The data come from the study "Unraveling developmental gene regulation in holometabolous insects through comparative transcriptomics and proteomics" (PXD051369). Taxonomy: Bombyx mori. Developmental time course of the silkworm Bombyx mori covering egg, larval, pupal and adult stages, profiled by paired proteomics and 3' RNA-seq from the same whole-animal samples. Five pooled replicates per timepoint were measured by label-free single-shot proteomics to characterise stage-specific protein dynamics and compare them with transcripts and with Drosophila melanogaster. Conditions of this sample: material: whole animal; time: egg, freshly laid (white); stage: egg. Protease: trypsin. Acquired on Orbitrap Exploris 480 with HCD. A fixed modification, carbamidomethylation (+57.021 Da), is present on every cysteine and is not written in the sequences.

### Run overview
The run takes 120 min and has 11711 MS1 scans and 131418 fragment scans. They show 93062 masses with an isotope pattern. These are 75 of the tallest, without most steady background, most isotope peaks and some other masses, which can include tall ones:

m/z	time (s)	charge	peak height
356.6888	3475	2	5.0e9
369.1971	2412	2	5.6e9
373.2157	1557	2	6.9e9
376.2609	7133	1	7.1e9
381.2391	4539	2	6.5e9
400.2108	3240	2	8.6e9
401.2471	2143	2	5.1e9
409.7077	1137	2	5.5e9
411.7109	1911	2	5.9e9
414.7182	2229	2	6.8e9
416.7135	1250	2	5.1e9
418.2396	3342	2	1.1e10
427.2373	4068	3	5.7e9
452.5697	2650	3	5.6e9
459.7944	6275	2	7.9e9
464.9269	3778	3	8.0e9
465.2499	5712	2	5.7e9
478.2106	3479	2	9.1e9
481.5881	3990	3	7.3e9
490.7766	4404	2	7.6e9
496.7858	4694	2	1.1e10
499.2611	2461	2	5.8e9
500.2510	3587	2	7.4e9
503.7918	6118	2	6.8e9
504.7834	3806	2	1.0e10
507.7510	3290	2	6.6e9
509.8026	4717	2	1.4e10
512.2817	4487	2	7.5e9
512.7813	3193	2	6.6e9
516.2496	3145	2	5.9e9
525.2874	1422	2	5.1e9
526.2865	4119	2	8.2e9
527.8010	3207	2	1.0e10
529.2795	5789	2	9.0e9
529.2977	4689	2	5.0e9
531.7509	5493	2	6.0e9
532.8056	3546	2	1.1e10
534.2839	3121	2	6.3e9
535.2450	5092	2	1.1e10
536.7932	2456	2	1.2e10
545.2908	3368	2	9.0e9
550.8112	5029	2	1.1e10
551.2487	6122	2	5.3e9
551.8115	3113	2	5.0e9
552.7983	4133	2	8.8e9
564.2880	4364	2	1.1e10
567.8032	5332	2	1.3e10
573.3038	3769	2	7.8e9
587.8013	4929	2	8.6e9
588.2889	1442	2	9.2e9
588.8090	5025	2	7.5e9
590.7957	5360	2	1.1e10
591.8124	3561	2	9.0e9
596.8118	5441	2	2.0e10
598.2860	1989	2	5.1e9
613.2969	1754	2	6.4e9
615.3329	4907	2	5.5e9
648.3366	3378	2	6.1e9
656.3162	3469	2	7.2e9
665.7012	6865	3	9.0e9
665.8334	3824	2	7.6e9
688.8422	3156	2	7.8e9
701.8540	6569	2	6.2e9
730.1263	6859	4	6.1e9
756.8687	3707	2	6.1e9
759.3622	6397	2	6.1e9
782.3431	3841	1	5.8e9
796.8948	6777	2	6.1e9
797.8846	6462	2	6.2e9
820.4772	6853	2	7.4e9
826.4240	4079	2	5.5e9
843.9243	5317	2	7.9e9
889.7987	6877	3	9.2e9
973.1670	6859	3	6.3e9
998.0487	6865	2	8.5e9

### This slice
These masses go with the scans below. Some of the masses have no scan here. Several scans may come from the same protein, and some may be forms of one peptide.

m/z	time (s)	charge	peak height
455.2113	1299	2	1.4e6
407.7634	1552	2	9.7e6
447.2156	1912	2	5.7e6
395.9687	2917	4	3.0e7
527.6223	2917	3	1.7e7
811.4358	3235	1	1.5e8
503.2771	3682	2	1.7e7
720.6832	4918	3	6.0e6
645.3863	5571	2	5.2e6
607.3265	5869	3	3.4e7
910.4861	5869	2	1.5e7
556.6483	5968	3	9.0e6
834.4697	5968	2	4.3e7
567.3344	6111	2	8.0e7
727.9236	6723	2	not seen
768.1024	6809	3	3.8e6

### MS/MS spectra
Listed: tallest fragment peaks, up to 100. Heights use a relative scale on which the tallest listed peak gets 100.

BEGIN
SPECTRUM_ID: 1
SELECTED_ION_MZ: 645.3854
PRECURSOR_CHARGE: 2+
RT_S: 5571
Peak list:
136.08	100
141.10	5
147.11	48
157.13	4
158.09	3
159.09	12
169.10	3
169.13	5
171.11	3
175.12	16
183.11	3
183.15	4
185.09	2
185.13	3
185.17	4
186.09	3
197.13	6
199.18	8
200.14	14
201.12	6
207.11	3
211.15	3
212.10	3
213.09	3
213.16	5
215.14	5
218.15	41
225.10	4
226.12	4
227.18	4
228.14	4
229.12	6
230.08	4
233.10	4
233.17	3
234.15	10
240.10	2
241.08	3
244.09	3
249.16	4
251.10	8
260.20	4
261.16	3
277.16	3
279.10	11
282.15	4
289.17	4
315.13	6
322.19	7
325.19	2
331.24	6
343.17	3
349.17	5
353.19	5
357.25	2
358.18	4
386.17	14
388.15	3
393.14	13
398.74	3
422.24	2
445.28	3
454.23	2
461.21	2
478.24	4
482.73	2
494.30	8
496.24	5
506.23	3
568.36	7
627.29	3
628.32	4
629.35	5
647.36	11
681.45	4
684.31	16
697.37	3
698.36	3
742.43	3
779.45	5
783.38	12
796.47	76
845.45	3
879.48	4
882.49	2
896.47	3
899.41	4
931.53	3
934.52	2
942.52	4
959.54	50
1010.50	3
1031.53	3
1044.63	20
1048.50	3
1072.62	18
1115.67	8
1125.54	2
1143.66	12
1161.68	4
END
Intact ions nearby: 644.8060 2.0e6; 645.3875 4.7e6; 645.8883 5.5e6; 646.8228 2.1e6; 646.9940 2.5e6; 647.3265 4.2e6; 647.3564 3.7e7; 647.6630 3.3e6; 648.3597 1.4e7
Ions assigned: 136.08 = Y immonium; 796.47 = b7; 959.54 = b8; 147.11 = y1; 218.15 = y2; 1044.63 = a9; 1072.62 = b9; 200.14 = y2-H2O; 1143.66 = b10; 279.10 = int DY; 251.10 = int DY-CO; 494.30 = y4; 199.18 = int LL-CO; 568.36 = b5; 331.24 = y3; 229.12 = int LD; 201.12 = y2-NH3; 779.45 = b7-NH3; 681.45 = b6; 227.18 = int LL; 942.52 = b8-NH3; 249.16 = int YI-CO; 157.13 = int IA-CO; 158.09 = int QG-CO; 185.13 = int IA; 171.11 = int GL; 398.74 = b7²⁺; 186.09 = int QG; 277.16 = int YI
Suggested sequence: RLQGLLDYIAK
Match confidence: 0.99
Protein: BAG family molecular chaperone regulator 2 (A0A8R2R834)

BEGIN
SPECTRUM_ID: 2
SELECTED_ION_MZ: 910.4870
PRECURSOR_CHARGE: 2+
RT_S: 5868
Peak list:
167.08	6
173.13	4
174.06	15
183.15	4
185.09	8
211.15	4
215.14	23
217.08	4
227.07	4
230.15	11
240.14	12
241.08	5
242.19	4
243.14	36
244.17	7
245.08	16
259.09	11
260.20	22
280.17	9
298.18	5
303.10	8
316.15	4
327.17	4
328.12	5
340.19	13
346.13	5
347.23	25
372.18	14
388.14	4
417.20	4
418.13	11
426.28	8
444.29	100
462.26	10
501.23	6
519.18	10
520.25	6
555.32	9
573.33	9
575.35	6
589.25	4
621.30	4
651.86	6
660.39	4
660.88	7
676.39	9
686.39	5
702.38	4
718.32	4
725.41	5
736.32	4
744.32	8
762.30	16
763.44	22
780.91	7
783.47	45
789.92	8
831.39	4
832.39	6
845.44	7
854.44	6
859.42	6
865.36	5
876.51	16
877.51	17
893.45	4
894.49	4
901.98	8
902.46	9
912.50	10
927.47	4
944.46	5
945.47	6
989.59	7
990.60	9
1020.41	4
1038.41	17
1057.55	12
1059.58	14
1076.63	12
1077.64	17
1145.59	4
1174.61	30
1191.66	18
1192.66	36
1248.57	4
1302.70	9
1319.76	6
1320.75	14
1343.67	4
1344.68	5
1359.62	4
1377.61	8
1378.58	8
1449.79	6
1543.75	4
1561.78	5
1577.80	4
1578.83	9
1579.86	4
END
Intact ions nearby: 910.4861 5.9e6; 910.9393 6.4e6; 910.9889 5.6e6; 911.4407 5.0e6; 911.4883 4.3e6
Ions assigned: 243.14 = b2; 347.23 = y3; 215.14 = a2; 260.20 = y2; 1191.66 = y11; 877.51 = y8 M+1; 876.51 = y8; 372.18 = b3; 1057.55 = b9; 1076.63 = y10; 462.26 = y4; 676.39 = y6; 901.98 = precursor-NH3²⁺; 845.44 = y15-NH3²⁺; 989.59 = y9; 780.91 = y14-NH3²⁺; 1319.76 = y12; 575.35 = y5; 651.86 = y12-NH3²⁺; 944.46 = b8; 388.14 = int EEE; 316.15 = int DSL; 831.39 = b7; 417.20 = int STLD; 242.19 = y2-H2O; 660.39 = y12²⁺; 1543.75 = b14-NH3
Suggested sequence: IEEEKDSLLSTLDSIK
Match confidence: 0.99
Protein: BAG family molecular chaperone regulator 2 (A0A8R2R834)

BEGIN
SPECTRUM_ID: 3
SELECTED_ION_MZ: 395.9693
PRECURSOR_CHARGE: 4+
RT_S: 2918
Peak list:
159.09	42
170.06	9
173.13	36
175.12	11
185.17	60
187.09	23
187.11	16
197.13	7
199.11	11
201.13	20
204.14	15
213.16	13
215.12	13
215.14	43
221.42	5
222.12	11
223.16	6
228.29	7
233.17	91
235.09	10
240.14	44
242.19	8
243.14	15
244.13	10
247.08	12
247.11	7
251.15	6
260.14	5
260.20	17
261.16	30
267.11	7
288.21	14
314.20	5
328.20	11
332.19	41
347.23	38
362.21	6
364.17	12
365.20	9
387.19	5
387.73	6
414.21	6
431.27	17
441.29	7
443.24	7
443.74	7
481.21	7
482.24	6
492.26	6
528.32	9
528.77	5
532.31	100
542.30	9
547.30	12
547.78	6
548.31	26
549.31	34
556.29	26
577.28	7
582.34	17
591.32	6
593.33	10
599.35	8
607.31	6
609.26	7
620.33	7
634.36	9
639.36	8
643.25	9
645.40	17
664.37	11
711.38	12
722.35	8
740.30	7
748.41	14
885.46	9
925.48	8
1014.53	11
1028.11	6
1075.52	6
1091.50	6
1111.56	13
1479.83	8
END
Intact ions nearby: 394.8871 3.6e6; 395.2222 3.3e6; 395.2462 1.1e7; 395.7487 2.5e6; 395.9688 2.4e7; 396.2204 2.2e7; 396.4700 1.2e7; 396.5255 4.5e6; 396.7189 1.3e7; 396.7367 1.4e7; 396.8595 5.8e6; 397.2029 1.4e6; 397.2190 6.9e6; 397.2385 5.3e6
Ions assigned: 185.17 = a2; 159.09 = W immonium; 347.23 = y3; 556.29 = y9²⁺; 260.20 = y2; 748.41 = y6; 213.16 = b2; 1111.56 = y9; 634.36 = y5; 885.46 = y7; 242.19 = y2-H2O; 443.74 = y7²⁺ M+1; 620.33 = y10²⁺; 443.24 = y7²⁺
Suggested sequence: VIEKPEHNTWSIK
Match confidence: 0.99
Protein: Uncharacterized protein (101746510, A0A8R2DMK0)

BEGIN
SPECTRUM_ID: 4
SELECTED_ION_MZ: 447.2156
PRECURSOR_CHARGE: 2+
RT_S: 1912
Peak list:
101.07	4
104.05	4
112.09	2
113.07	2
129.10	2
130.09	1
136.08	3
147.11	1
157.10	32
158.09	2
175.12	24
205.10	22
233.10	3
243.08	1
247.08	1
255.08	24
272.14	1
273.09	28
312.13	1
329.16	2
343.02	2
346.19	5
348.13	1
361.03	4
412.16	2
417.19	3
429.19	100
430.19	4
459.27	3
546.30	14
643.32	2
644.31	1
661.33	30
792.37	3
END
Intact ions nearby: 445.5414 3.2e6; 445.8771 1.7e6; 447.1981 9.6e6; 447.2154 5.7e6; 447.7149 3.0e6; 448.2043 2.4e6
Ions assigned: 661.33 = y6; 175.12 = y1; 205.10 = a2; 546.30 = y5; 346.19 = y3; 104.05 = M immonium; 459.27 = y4; 233.10 = b2; 792.37 = y7; 112.09 = R-NH3 immonium; 158.09 = y1-NH3; 643.32 = y6-H2O; 329.16 = y3-NH3; 644.31 = y6-NH3; 272.14 = y2-NH3; 348.13 = b3
Suggested sequence: TMDSLGNR
Match confidence: 0.99
Protein: Uncharacterized protein (101746510, A0A8R2DMK0)

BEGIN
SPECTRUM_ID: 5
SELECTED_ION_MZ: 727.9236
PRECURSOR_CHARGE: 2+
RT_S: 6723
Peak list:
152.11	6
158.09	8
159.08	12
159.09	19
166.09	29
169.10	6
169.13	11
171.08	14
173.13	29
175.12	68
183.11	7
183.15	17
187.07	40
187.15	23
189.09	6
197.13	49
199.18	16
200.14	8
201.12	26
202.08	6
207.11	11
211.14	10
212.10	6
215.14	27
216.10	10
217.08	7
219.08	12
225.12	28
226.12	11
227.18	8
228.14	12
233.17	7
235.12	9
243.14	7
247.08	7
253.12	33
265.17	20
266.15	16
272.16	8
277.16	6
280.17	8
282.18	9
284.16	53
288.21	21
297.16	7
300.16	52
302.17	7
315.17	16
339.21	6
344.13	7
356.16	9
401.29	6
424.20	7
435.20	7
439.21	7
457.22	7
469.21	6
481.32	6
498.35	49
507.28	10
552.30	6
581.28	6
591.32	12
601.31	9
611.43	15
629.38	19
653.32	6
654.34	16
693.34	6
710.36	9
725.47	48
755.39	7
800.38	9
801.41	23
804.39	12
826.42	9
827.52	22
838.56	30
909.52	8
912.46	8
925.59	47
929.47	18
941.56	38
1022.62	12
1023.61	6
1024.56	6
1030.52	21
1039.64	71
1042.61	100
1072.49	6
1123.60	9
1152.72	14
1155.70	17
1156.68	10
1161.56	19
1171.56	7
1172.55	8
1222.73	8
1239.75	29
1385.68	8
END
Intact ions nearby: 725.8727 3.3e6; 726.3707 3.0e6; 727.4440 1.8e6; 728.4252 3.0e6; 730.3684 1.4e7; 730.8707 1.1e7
Ions assigned: 1042.61 = y9; 175.12 = y1; 300.16 = b3; 187.07 = b2; 941.56 = y8; 827.52 = y7; 288.21 = y2; 629.38 = y5; 1155.70 = y10; 315.17 = int TNV; 159.08 = a2; 158.09 = y1-NH3; 272.16 = a3; 297.16 = int TNV-H2O; 401.29 = y3
Suggested sequence: GELITNVVNNLIR
Match confidence: 0.99
Protein: Uncharacterized protein (101746510, A0A8R2DMK0)

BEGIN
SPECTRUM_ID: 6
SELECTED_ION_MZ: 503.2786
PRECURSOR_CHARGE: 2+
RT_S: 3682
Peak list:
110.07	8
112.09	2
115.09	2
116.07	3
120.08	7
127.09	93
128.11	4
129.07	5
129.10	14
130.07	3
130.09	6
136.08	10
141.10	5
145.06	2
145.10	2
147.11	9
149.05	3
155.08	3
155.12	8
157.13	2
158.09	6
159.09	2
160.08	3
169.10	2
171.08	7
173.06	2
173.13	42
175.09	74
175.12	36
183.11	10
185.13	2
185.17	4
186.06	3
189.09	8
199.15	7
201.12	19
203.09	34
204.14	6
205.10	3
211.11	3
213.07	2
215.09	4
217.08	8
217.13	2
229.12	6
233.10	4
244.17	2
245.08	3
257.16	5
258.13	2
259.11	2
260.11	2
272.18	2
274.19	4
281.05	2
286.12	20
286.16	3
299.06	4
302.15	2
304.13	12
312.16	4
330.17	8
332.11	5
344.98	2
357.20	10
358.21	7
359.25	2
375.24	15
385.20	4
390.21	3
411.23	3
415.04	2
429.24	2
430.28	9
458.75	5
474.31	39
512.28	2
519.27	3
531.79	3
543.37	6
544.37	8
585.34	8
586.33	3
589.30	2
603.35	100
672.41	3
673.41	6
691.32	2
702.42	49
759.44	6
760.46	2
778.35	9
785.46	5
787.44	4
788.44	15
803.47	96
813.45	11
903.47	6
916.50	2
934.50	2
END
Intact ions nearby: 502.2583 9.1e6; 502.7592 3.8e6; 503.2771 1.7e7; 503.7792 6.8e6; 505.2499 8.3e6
Ions assigned: 603.35 = y5; 803.47 = y7; 175.09 = a2; 702.42 = y6; 173.13 = int TV-CO; 474.31 = y4; 175.12 = y1; 203.09 = b2; 286.12 = b3-H2O; 201.12 = int TV; 375.24 = y3; 304.13 = b3; 183.11 = int TV-H2O; 330.17 = int TVE; 585.34 = y5-H2O; 358.21 = y3-NH3; 158.09 = y1-NH3; 229.12 = int VE; 257.16 = y2-NH3; 785.46 = y7-H2O; 458.75 = y8-H2O²⁺; 274.19 = y2; 215.09 = int MT-H2O; 312.16 = int TVE-H2O; 233.10 = int MT; 385.20 = b4-H2O; 205.10 = int MT-CO; 211.11 = int VE-H2O; 112.09 = R-NH3 immonium; 916.50 = y8-H2O; 934.50 = y8
Suggested sequence: AMTVEVTVR
Match confidence: 0.99
Protein: BAG family molecular chaperone regulator 2 (A0A8R2R834)
Probable co-eluting peptide: TDDELAALR (2+, m/z 502.26): 217.08 = b2; 332.11 = b3; 430.28 = y4; 543.37 = y5; 672.41 = y6; 787.44 = y7

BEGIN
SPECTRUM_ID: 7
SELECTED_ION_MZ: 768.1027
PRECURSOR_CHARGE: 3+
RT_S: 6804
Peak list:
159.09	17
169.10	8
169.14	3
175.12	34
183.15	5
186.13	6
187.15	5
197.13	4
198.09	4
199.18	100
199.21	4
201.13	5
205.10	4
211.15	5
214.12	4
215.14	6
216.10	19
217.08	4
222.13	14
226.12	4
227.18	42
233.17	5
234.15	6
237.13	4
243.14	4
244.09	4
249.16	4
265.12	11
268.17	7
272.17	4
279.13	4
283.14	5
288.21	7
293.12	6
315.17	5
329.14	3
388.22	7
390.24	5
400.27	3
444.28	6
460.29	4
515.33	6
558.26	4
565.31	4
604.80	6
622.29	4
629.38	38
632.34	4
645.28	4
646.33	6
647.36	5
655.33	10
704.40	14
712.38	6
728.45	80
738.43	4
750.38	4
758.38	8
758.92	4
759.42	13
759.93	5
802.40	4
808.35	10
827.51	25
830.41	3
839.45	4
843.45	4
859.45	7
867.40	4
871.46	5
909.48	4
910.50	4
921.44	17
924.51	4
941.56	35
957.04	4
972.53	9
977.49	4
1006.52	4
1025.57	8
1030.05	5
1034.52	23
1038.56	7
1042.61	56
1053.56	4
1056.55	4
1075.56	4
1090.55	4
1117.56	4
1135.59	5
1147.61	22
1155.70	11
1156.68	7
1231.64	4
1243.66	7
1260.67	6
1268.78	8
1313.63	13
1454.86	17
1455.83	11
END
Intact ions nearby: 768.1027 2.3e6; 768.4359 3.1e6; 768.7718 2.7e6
Relative to scan 5, this peptide measures about 847.45 Da heavier. Recurring here: that scan's y1, y2, y5, y7, y8, y9 and y10. Moved by the same mass: scan 5's b2 to 1034.52 (b9 here), b3 to 1147.61 (b10 here).
Ions assigned: 199.18 = a2; 728.45 = y6; 1042.61 = y9; 227.18 = b2; 629.38 = y5; 941.56 = y8; 175.12 = y1; 827.51 = y7; 1034.52 = b9; 1147.61 = b10; 216.10 = int TN; 1454.86 = y13; 265.12 = int YT; 1155.70 = y10; 1025.57 = y9-NH3; 1268.78 = y11; 288.21 = y2; 1243.66 = b11-NH3; 1038.56 = y18²⁺; 515.33 = y4; 215.14 = int IT; 186.13 = int KG; 1030.05 = y18-NH3²⁺; 315.17 = int KGE; 187.15 = int IT-CO; 390.24 = b3; 197.13 = int IT-H2O; 217.08 = int TD; 957.04 = y17²⁺; 565.31 = b10-H2O²⁺; 198.09 = int TN-H2O; 237.13 = int YT-CO; 1006.52 = a9; 214.12 = int NV
Suggested sequence: LIYTDNKGELITNVVNNLIR
Match confidence: 0.99
Protein: Uncharacterized protein (101746510, A0A8R2DMK0)

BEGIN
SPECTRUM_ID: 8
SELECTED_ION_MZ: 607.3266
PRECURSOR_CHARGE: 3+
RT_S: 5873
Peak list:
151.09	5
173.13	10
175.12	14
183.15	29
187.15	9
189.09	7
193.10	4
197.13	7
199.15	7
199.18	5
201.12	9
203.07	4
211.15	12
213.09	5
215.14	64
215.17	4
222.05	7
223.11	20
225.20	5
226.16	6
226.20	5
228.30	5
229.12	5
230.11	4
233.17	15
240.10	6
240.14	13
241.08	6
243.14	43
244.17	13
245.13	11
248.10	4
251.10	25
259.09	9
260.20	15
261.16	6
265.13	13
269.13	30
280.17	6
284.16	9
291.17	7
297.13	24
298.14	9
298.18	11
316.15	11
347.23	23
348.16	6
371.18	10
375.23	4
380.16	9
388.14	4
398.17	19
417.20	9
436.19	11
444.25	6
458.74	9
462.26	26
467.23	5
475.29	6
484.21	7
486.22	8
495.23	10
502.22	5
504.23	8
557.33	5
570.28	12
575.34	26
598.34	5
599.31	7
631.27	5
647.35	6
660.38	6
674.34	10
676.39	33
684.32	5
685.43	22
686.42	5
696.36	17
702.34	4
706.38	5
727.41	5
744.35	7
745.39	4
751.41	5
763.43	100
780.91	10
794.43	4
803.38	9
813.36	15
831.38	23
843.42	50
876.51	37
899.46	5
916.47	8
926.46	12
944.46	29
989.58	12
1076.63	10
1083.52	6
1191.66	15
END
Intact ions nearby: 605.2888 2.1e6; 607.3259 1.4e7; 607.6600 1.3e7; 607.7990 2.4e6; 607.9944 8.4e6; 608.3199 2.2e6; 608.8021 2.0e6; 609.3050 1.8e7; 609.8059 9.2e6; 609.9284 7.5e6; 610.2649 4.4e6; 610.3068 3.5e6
Same neutral mass as scan 2, in a different charge state and at about the same time. The peaks in common include scan 2's y4, y5, y6, y8, y9, y10, y11 and y12²⁺.
Ions assigned: 763.43 = y7; 215.14 = a2; 243.14 = b2; 876.51 = y8; 676.39 = y6; 944.46 = b8; 462.26 = y4; 575.34 = y5; 831.38 = b7; 347.23 = y3; 260.20 = y2; 1191.66 = y11; 813.36 = b7-H2O; 989.58 = y9; 926.46 = b8-H2O; 316.15 = int DSL; 173.13 = int SL-CO; 1076.63 = y10; 780.91 = y14-NH3²⁺; 417.20 = int STLD; 259.09 = int EE; 803.38 = a7; 201.12 = int SL; 916.47 = a8; 189.09 = int ST; 744.35 = b6; 241.08 = int EE-H2O; 444.25 = y4-H2O; 660.38 = y12²⁺; 229.12 = int LD; 502.22 = int EEKD; 557.33 = y5-H2O; 388.14 = int EEE; 203.07 = int DS
Suggested sequence: IEEEKDSLLSTLDSIK
Match confidence: 0.99
Protein: BAG family molecular chaperone regulator 2 (A0A8R2R834)

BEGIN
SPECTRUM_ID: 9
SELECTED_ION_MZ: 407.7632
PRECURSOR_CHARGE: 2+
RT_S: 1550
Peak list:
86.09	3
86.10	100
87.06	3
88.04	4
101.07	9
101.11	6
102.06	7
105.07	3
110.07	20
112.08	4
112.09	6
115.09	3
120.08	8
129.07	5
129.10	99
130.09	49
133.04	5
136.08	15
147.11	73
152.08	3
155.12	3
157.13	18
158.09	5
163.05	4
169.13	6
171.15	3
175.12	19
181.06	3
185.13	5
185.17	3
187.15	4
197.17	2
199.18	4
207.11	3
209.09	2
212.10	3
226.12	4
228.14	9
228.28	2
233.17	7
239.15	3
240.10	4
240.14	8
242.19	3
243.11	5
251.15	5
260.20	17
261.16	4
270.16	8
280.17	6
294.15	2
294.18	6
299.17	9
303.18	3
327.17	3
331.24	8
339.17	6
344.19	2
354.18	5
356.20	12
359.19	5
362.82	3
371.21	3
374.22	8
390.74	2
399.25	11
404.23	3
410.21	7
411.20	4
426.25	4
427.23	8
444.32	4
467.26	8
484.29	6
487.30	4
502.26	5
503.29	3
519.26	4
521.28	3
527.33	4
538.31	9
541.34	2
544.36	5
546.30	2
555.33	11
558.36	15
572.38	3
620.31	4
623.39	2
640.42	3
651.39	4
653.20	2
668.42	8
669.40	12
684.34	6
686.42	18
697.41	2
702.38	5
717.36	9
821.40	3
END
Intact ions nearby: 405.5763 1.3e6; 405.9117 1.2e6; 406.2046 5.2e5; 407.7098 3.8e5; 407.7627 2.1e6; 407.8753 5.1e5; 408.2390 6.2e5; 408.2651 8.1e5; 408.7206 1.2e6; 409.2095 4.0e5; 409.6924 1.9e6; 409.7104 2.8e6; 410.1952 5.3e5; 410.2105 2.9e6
Ions assigned: 86.10 = L/I immonium; 129.10 = y1-H2O; 147.11 = y1; 130.09 = y1-NH3; 157.13 = int LA-CO; 686.42 = y6; 260.20 = y2; 669.40 = y6-NH3; 399.25 = precursor-NH3²⁺; 555.33 = b5; 299.17 = int NLA; 538.31 = b5-NH3; 228.14 = int NL; 101.07 = Q immonium; 427.23 = int QNLA; 467.26 = b4-NH3; 331.24 = y3; 668.42 = b6; 240.14 = b2-NH3; 101.11 = a1; 484.29 = b4; 185.13 = int LA; 354.18 = b3-NH3; 243.11 = int QN; 651.39 = b6-NH3; 527.33 = a5; 444.32 = y4; 242.19 = y2-H2O; 371.21 = b3; 87.06 = N immonium; 239.15 = b2-H2O; 640.42 = a6; 541.34 = y5-NH3
Suggested sequence: KQNLALK
Match confidence: 0.99
Protein: Uncharacterized protein (101746510, A0A8R2DMK0)

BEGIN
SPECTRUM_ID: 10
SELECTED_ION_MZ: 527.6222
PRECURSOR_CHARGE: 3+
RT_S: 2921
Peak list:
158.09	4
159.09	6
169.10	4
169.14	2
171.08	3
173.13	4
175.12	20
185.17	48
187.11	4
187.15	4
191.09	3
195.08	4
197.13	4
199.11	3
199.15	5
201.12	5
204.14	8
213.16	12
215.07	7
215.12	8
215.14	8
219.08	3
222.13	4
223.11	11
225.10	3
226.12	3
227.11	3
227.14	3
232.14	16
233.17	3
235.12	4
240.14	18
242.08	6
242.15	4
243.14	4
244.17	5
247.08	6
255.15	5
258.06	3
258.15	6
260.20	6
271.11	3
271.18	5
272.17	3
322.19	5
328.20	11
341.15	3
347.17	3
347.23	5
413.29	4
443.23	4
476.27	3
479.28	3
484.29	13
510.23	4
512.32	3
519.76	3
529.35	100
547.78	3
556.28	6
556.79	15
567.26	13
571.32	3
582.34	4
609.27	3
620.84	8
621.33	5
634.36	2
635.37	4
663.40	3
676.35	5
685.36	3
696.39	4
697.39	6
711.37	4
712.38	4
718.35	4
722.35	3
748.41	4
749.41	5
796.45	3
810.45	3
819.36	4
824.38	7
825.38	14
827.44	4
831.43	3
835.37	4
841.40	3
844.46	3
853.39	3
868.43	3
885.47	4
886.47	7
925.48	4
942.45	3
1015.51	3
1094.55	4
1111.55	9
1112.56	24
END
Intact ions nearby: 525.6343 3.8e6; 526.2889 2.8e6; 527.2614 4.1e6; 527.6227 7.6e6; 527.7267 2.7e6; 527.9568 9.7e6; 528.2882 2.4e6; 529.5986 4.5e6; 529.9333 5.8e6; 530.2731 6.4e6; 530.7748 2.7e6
The same neutral mass as scan 3, in a different charge state and at about the same time. Shared peaks include scan 3's y2, y3, y5, y6, y7, y7²⁺, y9 and y9²⁺.
Ions assigned: 185.17 = a2; 213.16 = b2; 1111.55 = y9; 159.09 = W immonium; 556.28 = y9²⁺; 260.20 = y2; 676.35 = y11-NH3²⁺; 347.23 = y3; 748.41 = y6; 443.23 = y7²⁺; 696.39 = b6; 885.47 = y7; 1094.55 = y9-NH3; 868.43 = y7-NH3; 227.14 = b4-NH3²⁺; 634.36 = y5
Suggested sequence: VIEKPEHNTWSIK
Match confidence: 0.99
Protein: Uncharacterized protein (101746510, A0A8R2DMK0)

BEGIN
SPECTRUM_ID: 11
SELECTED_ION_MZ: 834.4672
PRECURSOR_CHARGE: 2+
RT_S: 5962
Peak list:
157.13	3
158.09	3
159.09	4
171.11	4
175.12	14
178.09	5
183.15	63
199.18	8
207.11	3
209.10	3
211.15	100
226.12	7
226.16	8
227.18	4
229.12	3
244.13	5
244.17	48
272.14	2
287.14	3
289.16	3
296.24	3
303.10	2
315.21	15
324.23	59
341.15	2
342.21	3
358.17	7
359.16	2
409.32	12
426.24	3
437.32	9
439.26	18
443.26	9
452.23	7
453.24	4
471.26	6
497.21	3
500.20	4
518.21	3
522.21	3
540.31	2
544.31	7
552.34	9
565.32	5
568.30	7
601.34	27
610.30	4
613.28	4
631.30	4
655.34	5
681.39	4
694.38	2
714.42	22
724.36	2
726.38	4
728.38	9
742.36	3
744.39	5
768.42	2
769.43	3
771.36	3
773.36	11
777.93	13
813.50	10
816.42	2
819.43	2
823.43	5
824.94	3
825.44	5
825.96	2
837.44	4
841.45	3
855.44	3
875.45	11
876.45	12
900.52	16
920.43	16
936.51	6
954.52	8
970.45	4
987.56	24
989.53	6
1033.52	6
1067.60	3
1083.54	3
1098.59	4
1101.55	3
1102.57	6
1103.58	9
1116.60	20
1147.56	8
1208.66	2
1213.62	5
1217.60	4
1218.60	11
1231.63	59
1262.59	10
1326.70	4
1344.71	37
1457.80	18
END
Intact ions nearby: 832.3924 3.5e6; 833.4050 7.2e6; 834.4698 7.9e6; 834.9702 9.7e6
Ions assigned: 211.15 = b2; 183.15 = a2; 324.23 = b3; 1231.63 = y12; 244.17 = y2; 1344.71 = y13; 601.34 = y6; 987.56 = y10; 714.42 = y7; 1116.60 = y11; 1457.80 = y14; 439.26 = int PLID; 900.52 = y9; 315.21 = y3; 777.93 = y15²⁺; 409.32 = a4; 813.50 = y8; 437.32 = b4; 552.34 = b5; 443.26 = y4; 226.16 = y2-H2O; 199.18 = int LI-CO; 954.52 = b9; 568.30 = int PLIDE; 544.31 = y5; 936.51 = b9-H2O; 655.34 = int PLIDES; 1213.62 = y12-H2O; 681.39 = b6; 1098.59 = y11-H2O; 837.44 = b8-H2O; 1326.70 = y13-H2O; 171.11 = int LG; 227.18 = int LI; 426.24 = y4-NH3; 296.24 = a3; 229.12 = int ID; 1067.60 = b10; 287.14 = int GTQ; 342.21 = int LID; 825.96 = precursor-NH3²⁺; 768.42 = b7
Suggested sequence: LPLIDESSVLGTQAPK
Match confidence: 0.99
Protein: BAG family molecular chaperone regulator 2 (A0A8R2R834)

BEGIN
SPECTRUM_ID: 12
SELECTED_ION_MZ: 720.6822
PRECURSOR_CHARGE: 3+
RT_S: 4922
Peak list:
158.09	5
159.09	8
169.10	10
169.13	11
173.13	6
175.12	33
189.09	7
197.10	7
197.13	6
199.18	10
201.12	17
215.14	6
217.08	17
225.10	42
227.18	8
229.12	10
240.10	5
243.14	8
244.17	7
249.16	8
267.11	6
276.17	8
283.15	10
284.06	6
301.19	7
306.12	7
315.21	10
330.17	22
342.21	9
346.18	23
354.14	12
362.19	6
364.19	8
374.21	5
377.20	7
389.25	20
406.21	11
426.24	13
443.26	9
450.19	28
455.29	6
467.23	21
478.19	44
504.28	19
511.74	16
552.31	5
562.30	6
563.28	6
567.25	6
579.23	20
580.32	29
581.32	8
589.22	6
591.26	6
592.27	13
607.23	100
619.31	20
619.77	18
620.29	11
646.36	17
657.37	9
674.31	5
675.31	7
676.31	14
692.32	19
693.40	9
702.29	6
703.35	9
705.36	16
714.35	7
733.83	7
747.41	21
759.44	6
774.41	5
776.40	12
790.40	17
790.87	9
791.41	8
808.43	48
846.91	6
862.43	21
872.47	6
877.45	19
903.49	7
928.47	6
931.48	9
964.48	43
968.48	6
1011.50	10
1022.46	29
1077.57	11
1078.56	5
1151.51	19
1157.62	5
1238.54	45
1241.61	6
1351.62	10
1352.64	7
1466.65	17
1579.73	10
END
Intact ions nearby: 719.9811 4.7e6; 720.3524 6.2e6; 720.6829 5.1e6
Ions assigned: 808.43 = b7; 1238.54 = y10; 225.10 = b2; 175.12 = y1; 1022.46 = y8; 330.17 = int SEL; 747.41 = y6; 862.43 = y7; 467.23 = b4; 389.25 = y3; 619.31 = y5; 1151.51 = y9; 504.28 = y4; 619.77 = y10²⁺; 1466.65 = y12; 511.74 = y8²⁺; 676.31 = y11²⁺; 354.14 = b3; 1579.73 = y13; 1351.62 = y11; 1011.50 = y17²⁺; 693.40 = b6; 342.21 = int LLD; 443.26 = int SELL; 276.17 = y2; 197.10 = a2; 714.35 = precursor-H2O³⁺; 733.83 = y12²⁺; 846.91 = y14²⁺; 567.25 = y9-H2O²⁺; 562.30 = b5-H2O; 455.29 = int LLLD; 158.09 = y1-NH3; 374.21 = y6²⁺
Suggested sequence: HSELLLDISECDKDDITR at M+1
Match confidence: 0.90
Protein: BAG family molecular chaperone regulator 2 (A0A8R2R834)

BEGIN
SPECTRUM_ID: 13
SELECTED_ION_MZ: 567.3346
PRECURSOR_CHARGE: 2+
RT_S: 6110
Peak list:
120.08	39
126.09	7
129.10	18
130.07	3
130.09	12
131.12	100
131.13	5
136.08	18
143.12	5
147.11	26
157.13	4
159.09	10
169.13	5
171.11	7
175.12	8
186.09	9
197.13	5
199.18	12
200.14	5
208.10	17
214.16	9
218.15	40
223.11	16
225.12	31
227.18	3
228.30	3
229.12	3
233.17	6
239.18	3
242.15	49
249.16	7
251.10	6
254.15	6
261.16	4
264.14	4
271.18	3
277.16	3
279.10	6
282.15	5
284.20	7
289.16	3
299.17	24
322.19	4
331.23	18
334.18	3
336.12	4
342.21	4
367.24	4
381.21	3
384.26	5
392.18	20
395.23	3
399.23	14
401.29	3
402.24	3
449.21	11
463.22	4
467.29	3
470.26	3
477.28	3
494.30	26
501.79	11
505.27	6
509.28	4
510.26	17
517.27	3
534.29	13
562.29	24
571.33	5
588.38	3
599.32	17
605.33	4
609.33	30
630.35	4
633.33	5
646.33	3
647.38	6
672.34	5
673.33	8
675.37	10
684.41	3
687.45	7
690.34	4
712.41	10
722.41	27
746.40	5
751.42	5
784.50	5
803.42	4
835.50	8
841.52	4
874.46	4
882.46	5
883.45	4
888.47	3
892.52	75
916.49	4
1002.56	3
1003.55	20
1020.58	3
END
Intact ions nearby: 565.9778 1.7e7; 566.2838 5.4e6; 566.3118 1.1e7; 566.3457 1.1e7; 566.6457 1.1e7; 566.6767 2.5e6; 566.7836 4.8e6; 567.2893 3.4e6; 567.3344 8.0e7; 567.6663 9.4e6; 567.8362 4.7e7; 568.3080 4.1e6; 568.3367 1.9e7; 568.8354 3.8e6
Relative to scan 1, this peptide measures about 156.10 Da lighter. The peaks in common include scan 1's y1, y2, y3 and y4.
Ions assigned: 892.52 = y8; 242.15 = b2; 218.15 = y2; 225.12 = b2-NH3; 609.33 = y5; 722.41 = y6; 147.11 = y1; 494.30 = y4; 299.17 = b3; 1003.55 = y9-NH3; 392.18 = int LDY; 129.10 = y1-H2O; 331.23 = y3; 136.08 = Y immonium; 399.23 = int GLLD; 130.09 = y1-NH3; 199.18 = int LL-CO; 501.79 = y9-H2O²⁺; 214.16 = a2; 186.09 = int QG; 835.50 = y7; 284.20 = int GLL; 249.16 = int YI-CO; 171.11 = int GL; 505.27 = int LLDY; 251.10 = int DY-CO; 279.10 = int DY; 200.14 = y2-H2O; 282.15 = b3-NH3; 143.12 = int GL-CO; 463.22 = int DYIA; 342.21 = int LLD; 477.28 = y4-NH3; 277.16 = int YI; 229.12 = int LD; 1020.58 = y9; 1002.56 = y9-H2O; 395.23 = b4-NH3; 227.18 = int LL; 271.18 = a3
Suggested sequence: LQGLLDYIAK
Match confidence: 0.99
Protein: BAG family molecular chaperone regulator 2 (A0A8R2R834)
Probable co-eluting peptide: IAREEIFGPVQSILK (3+, m/z 567.33): 588.38 = y5; 599.32 = b5; 687.45 = y6; 784.50 = y7; 841.52 = y8; 916.49 = b8

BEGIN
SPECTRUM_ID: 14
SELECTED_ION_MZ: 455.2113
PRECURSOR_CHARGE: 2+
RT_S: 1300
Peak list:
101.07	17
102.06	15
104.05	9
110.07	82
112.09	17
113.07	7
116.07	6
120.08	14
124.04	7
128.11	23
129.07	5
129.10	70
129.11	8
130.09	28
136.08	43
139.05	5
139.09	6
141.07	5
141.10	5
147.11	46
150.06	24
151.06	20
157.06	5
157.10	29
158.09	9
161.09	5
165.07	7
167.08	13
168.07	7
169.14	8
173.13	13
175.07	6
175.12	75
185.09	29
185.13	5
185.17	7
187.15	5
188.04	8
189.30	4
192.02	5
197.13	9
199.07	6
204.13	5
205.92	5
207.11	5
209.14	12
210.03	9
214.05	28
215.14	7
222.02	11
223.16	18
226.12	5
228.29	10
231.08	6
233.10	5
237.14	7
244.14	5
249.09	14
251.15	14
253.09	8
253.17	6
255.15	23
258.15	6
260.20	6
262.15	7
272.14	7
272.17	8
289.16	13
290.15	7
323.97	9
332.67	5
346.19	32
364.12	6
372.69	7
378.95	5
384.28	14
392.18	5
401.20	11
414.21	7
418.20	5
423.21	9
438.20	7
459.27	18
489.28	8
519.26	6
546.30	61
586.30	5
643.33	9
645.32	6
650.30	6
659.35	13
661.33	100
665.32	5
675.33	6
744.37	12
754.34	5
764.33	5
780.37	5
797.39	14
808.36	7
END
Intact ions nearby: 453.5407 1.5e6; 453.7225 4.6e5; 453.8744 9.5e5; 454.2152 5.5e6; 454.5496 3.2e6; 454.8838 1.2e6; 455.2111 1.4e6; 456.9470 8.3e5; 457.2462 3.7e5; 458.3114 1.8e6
Against scan 4, this peptide measures about 15.99 Da heavier. Recurring here: that scan's y1, y3, y4, y5 and y6. Moved by the same mass: scan 4's b2 to 249.09, b3 to 364.12, y7 to 808.36.
Ions assigned: 661.33 = y6; 175.12 = y1; 546.30 = y5; 346.19 = y3; 185.09 = b2-CH4SO; 459.27 = y4; 112.09 = R-NH3 immonium; 249.09 = b2; 289.16 = y2; 744.37 = y7-CH4SO; 104.05 = M immonium; 423.21 = precursor-CH4SO²⁺; 158.09 = y1-NH3; 643.33 = y6-H2O; 129.11 = R immonium; 808.36 = y7; 272.14 = y2-NH3; 258.15 = int SLG; 231.08 = b2-H2O; 364.12 = b3
Suggested sequence: TM(+15.99)DSLGNR
Match confidence: 0.99
Protein: Uncharacterized protein (101746510, A0A8R2DMK0)

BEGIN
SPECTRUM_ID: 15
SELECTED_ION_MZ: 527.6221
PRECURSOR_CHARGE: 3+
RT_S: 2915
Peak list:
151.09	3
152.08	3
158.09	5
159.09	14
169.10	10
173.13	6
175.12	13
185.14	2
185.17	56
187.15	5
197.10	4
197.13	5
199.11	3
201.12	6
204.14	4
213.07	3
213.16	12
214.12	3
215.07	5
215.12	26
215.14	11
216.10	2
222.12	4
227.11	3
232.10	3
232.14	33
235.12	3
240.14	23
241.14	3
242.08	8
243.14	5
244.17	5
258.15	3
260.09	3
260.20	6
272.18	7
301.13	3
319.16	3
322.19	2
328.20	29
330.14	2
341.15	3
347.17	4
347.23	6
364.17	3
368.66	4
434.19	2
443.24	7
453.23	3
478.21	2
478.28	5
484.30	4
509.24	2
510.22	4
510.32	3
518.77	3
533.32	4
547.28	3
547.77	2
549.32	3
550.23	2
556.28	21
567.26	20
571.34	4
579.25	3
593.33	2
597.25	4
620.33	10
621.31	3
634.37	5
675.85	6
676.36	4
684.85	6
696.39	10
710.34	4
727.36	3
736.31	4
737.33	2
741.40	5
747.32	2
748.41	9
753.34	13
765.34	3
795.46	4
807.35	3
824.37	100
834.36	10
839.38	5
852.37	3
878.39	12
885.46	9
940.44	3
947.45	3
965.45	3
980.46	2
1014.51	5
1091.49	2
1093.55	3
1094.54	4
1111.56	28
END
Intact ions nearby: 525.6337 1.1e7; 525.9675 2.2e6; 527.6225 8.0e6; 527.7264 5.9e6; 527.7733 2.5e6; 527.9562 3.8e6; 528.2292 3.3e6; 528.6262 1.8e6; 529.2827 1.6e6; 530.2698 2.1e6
Same precursor as scan 10 and at about the same time. Recurring here: scan 10's y2, y3, y5, y6, y7, y7²⁺, y9 and y9²⁺.
Ions assigned: 185.17 = a2; 1111.56 = y9; 556.28 = y9²⁺; 159.09 = W immonium; 213.16 = b2; 620.33 = y10²⁺; 885.46 = y7; 748.41 = y6; 443.24 = y7²⁺; 347.23 = y3; 675.85 = y11-H2O²⁺; 260.20 = y2; 684.85 = y11²⁺; 1014.51 = y8; 741.40 = y12²⁺; 634.37 = y5; 1094.54 = y9-NH3; 533.32 = y4; 1093.55 = y9-H2O; 579.25 = int PEHNT; 765.34 = int PEHNTW; 547.28 = y9-H2O²⁺; 258.15 = y4-H2O²⁺; 364.17 = int PEH; 547.77 = y9-NH3²⁺; 478.21 = int PEHN
Suggested sequence: VIEKPEHNTWSIK
Match confidence: 0.99
Protein: Uncharacterized protein (101746510, A0A8R2DMK0)
Probable co-eluting peptide: LTELYDDGK (2+, m/z 527.26): 204.14 = y2; 215.14 = b2; 319.16 = y3; 710.34 = y6; 839.38 = y7; 940.44 = y8

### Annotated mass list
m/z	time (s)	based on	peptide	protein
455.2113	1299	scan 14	TM(+15.99)DSLGNR	Uncharacterized protein (A0A8R2DMK0)
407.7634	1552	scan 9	KQNLALK	Uncharacterized protein (A0A8R2DMK0)
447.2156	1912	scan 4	TMDSLGNR	Uncharacterized protein (A0A8R2DMK0)
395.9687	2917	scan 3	VIEKPEHNTWSIK	Uncharacterized protein (A0A8R2DMK0)
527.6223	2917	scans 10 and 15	VIEKPEHNTWSIK	Uncharacterized protein (A0A8R2DMK0)
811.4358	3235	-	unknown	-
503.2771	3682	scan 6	AMTVEVTVR	BAG family molecular chaperone regulator 2 (A0A8R2R834)
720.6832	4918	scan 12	HSELLLDISECDKDDITR at M+1	BAG family molecular chaperone regulator 2 (A0A8R2R834)
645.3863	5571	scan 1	RLQGLLDYIAK	BAG family molecular chaperone regulator 2 (A0A8R2R834)
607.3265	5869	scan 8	IEEEKDSLLSTLDSIK	BAG family molecular chaperone regulator 2 (A0A8R2R834)
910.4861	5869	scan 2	IEEEKDSLLSTLDSIK	BAG family molecular chaperone regulator 2 (A0A8R2R834)
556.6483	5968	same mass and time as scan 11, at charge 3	LPLIDESSVLGTQAPK	BAG family molecular chaperone regulator 2 (A0A8R2R834)
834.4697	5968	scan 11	LPLIDESSVLGTQAPK	BAG family molecular chaperone regulator 2 (A0A8R2R834)
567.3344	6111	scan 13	LQGLLDYIAK	BAG family molecular chaperone regulator 2 (A0A8R2R834)
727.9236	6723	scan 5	GELITNVVNNLIR	Uncharacterized protein (A0A8R2DMK0)
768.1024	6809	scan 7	LIYTDNKGELITNVVNNLIR	Uncharacterized protein (A0A8R2DMK0)

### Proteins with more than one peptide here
- Scans 1, 2, 6, 8, 11, 12 and 13: 6 peptides of BAG family molecular chaperone regulator 2 (A0A8R2R834). These scans cover residues 18-33, 57-90, 99-107 and 182-192 of its 199 residues.
- Scans 3, 4, 5, 7, 9, 10, 14 and 15: 5 peptides of Uncharacterized protein (101746510, A0A8R2DMK0). These scans cover residues 49-68, 162-168, 221-228 and 237-249 of its 251 residues.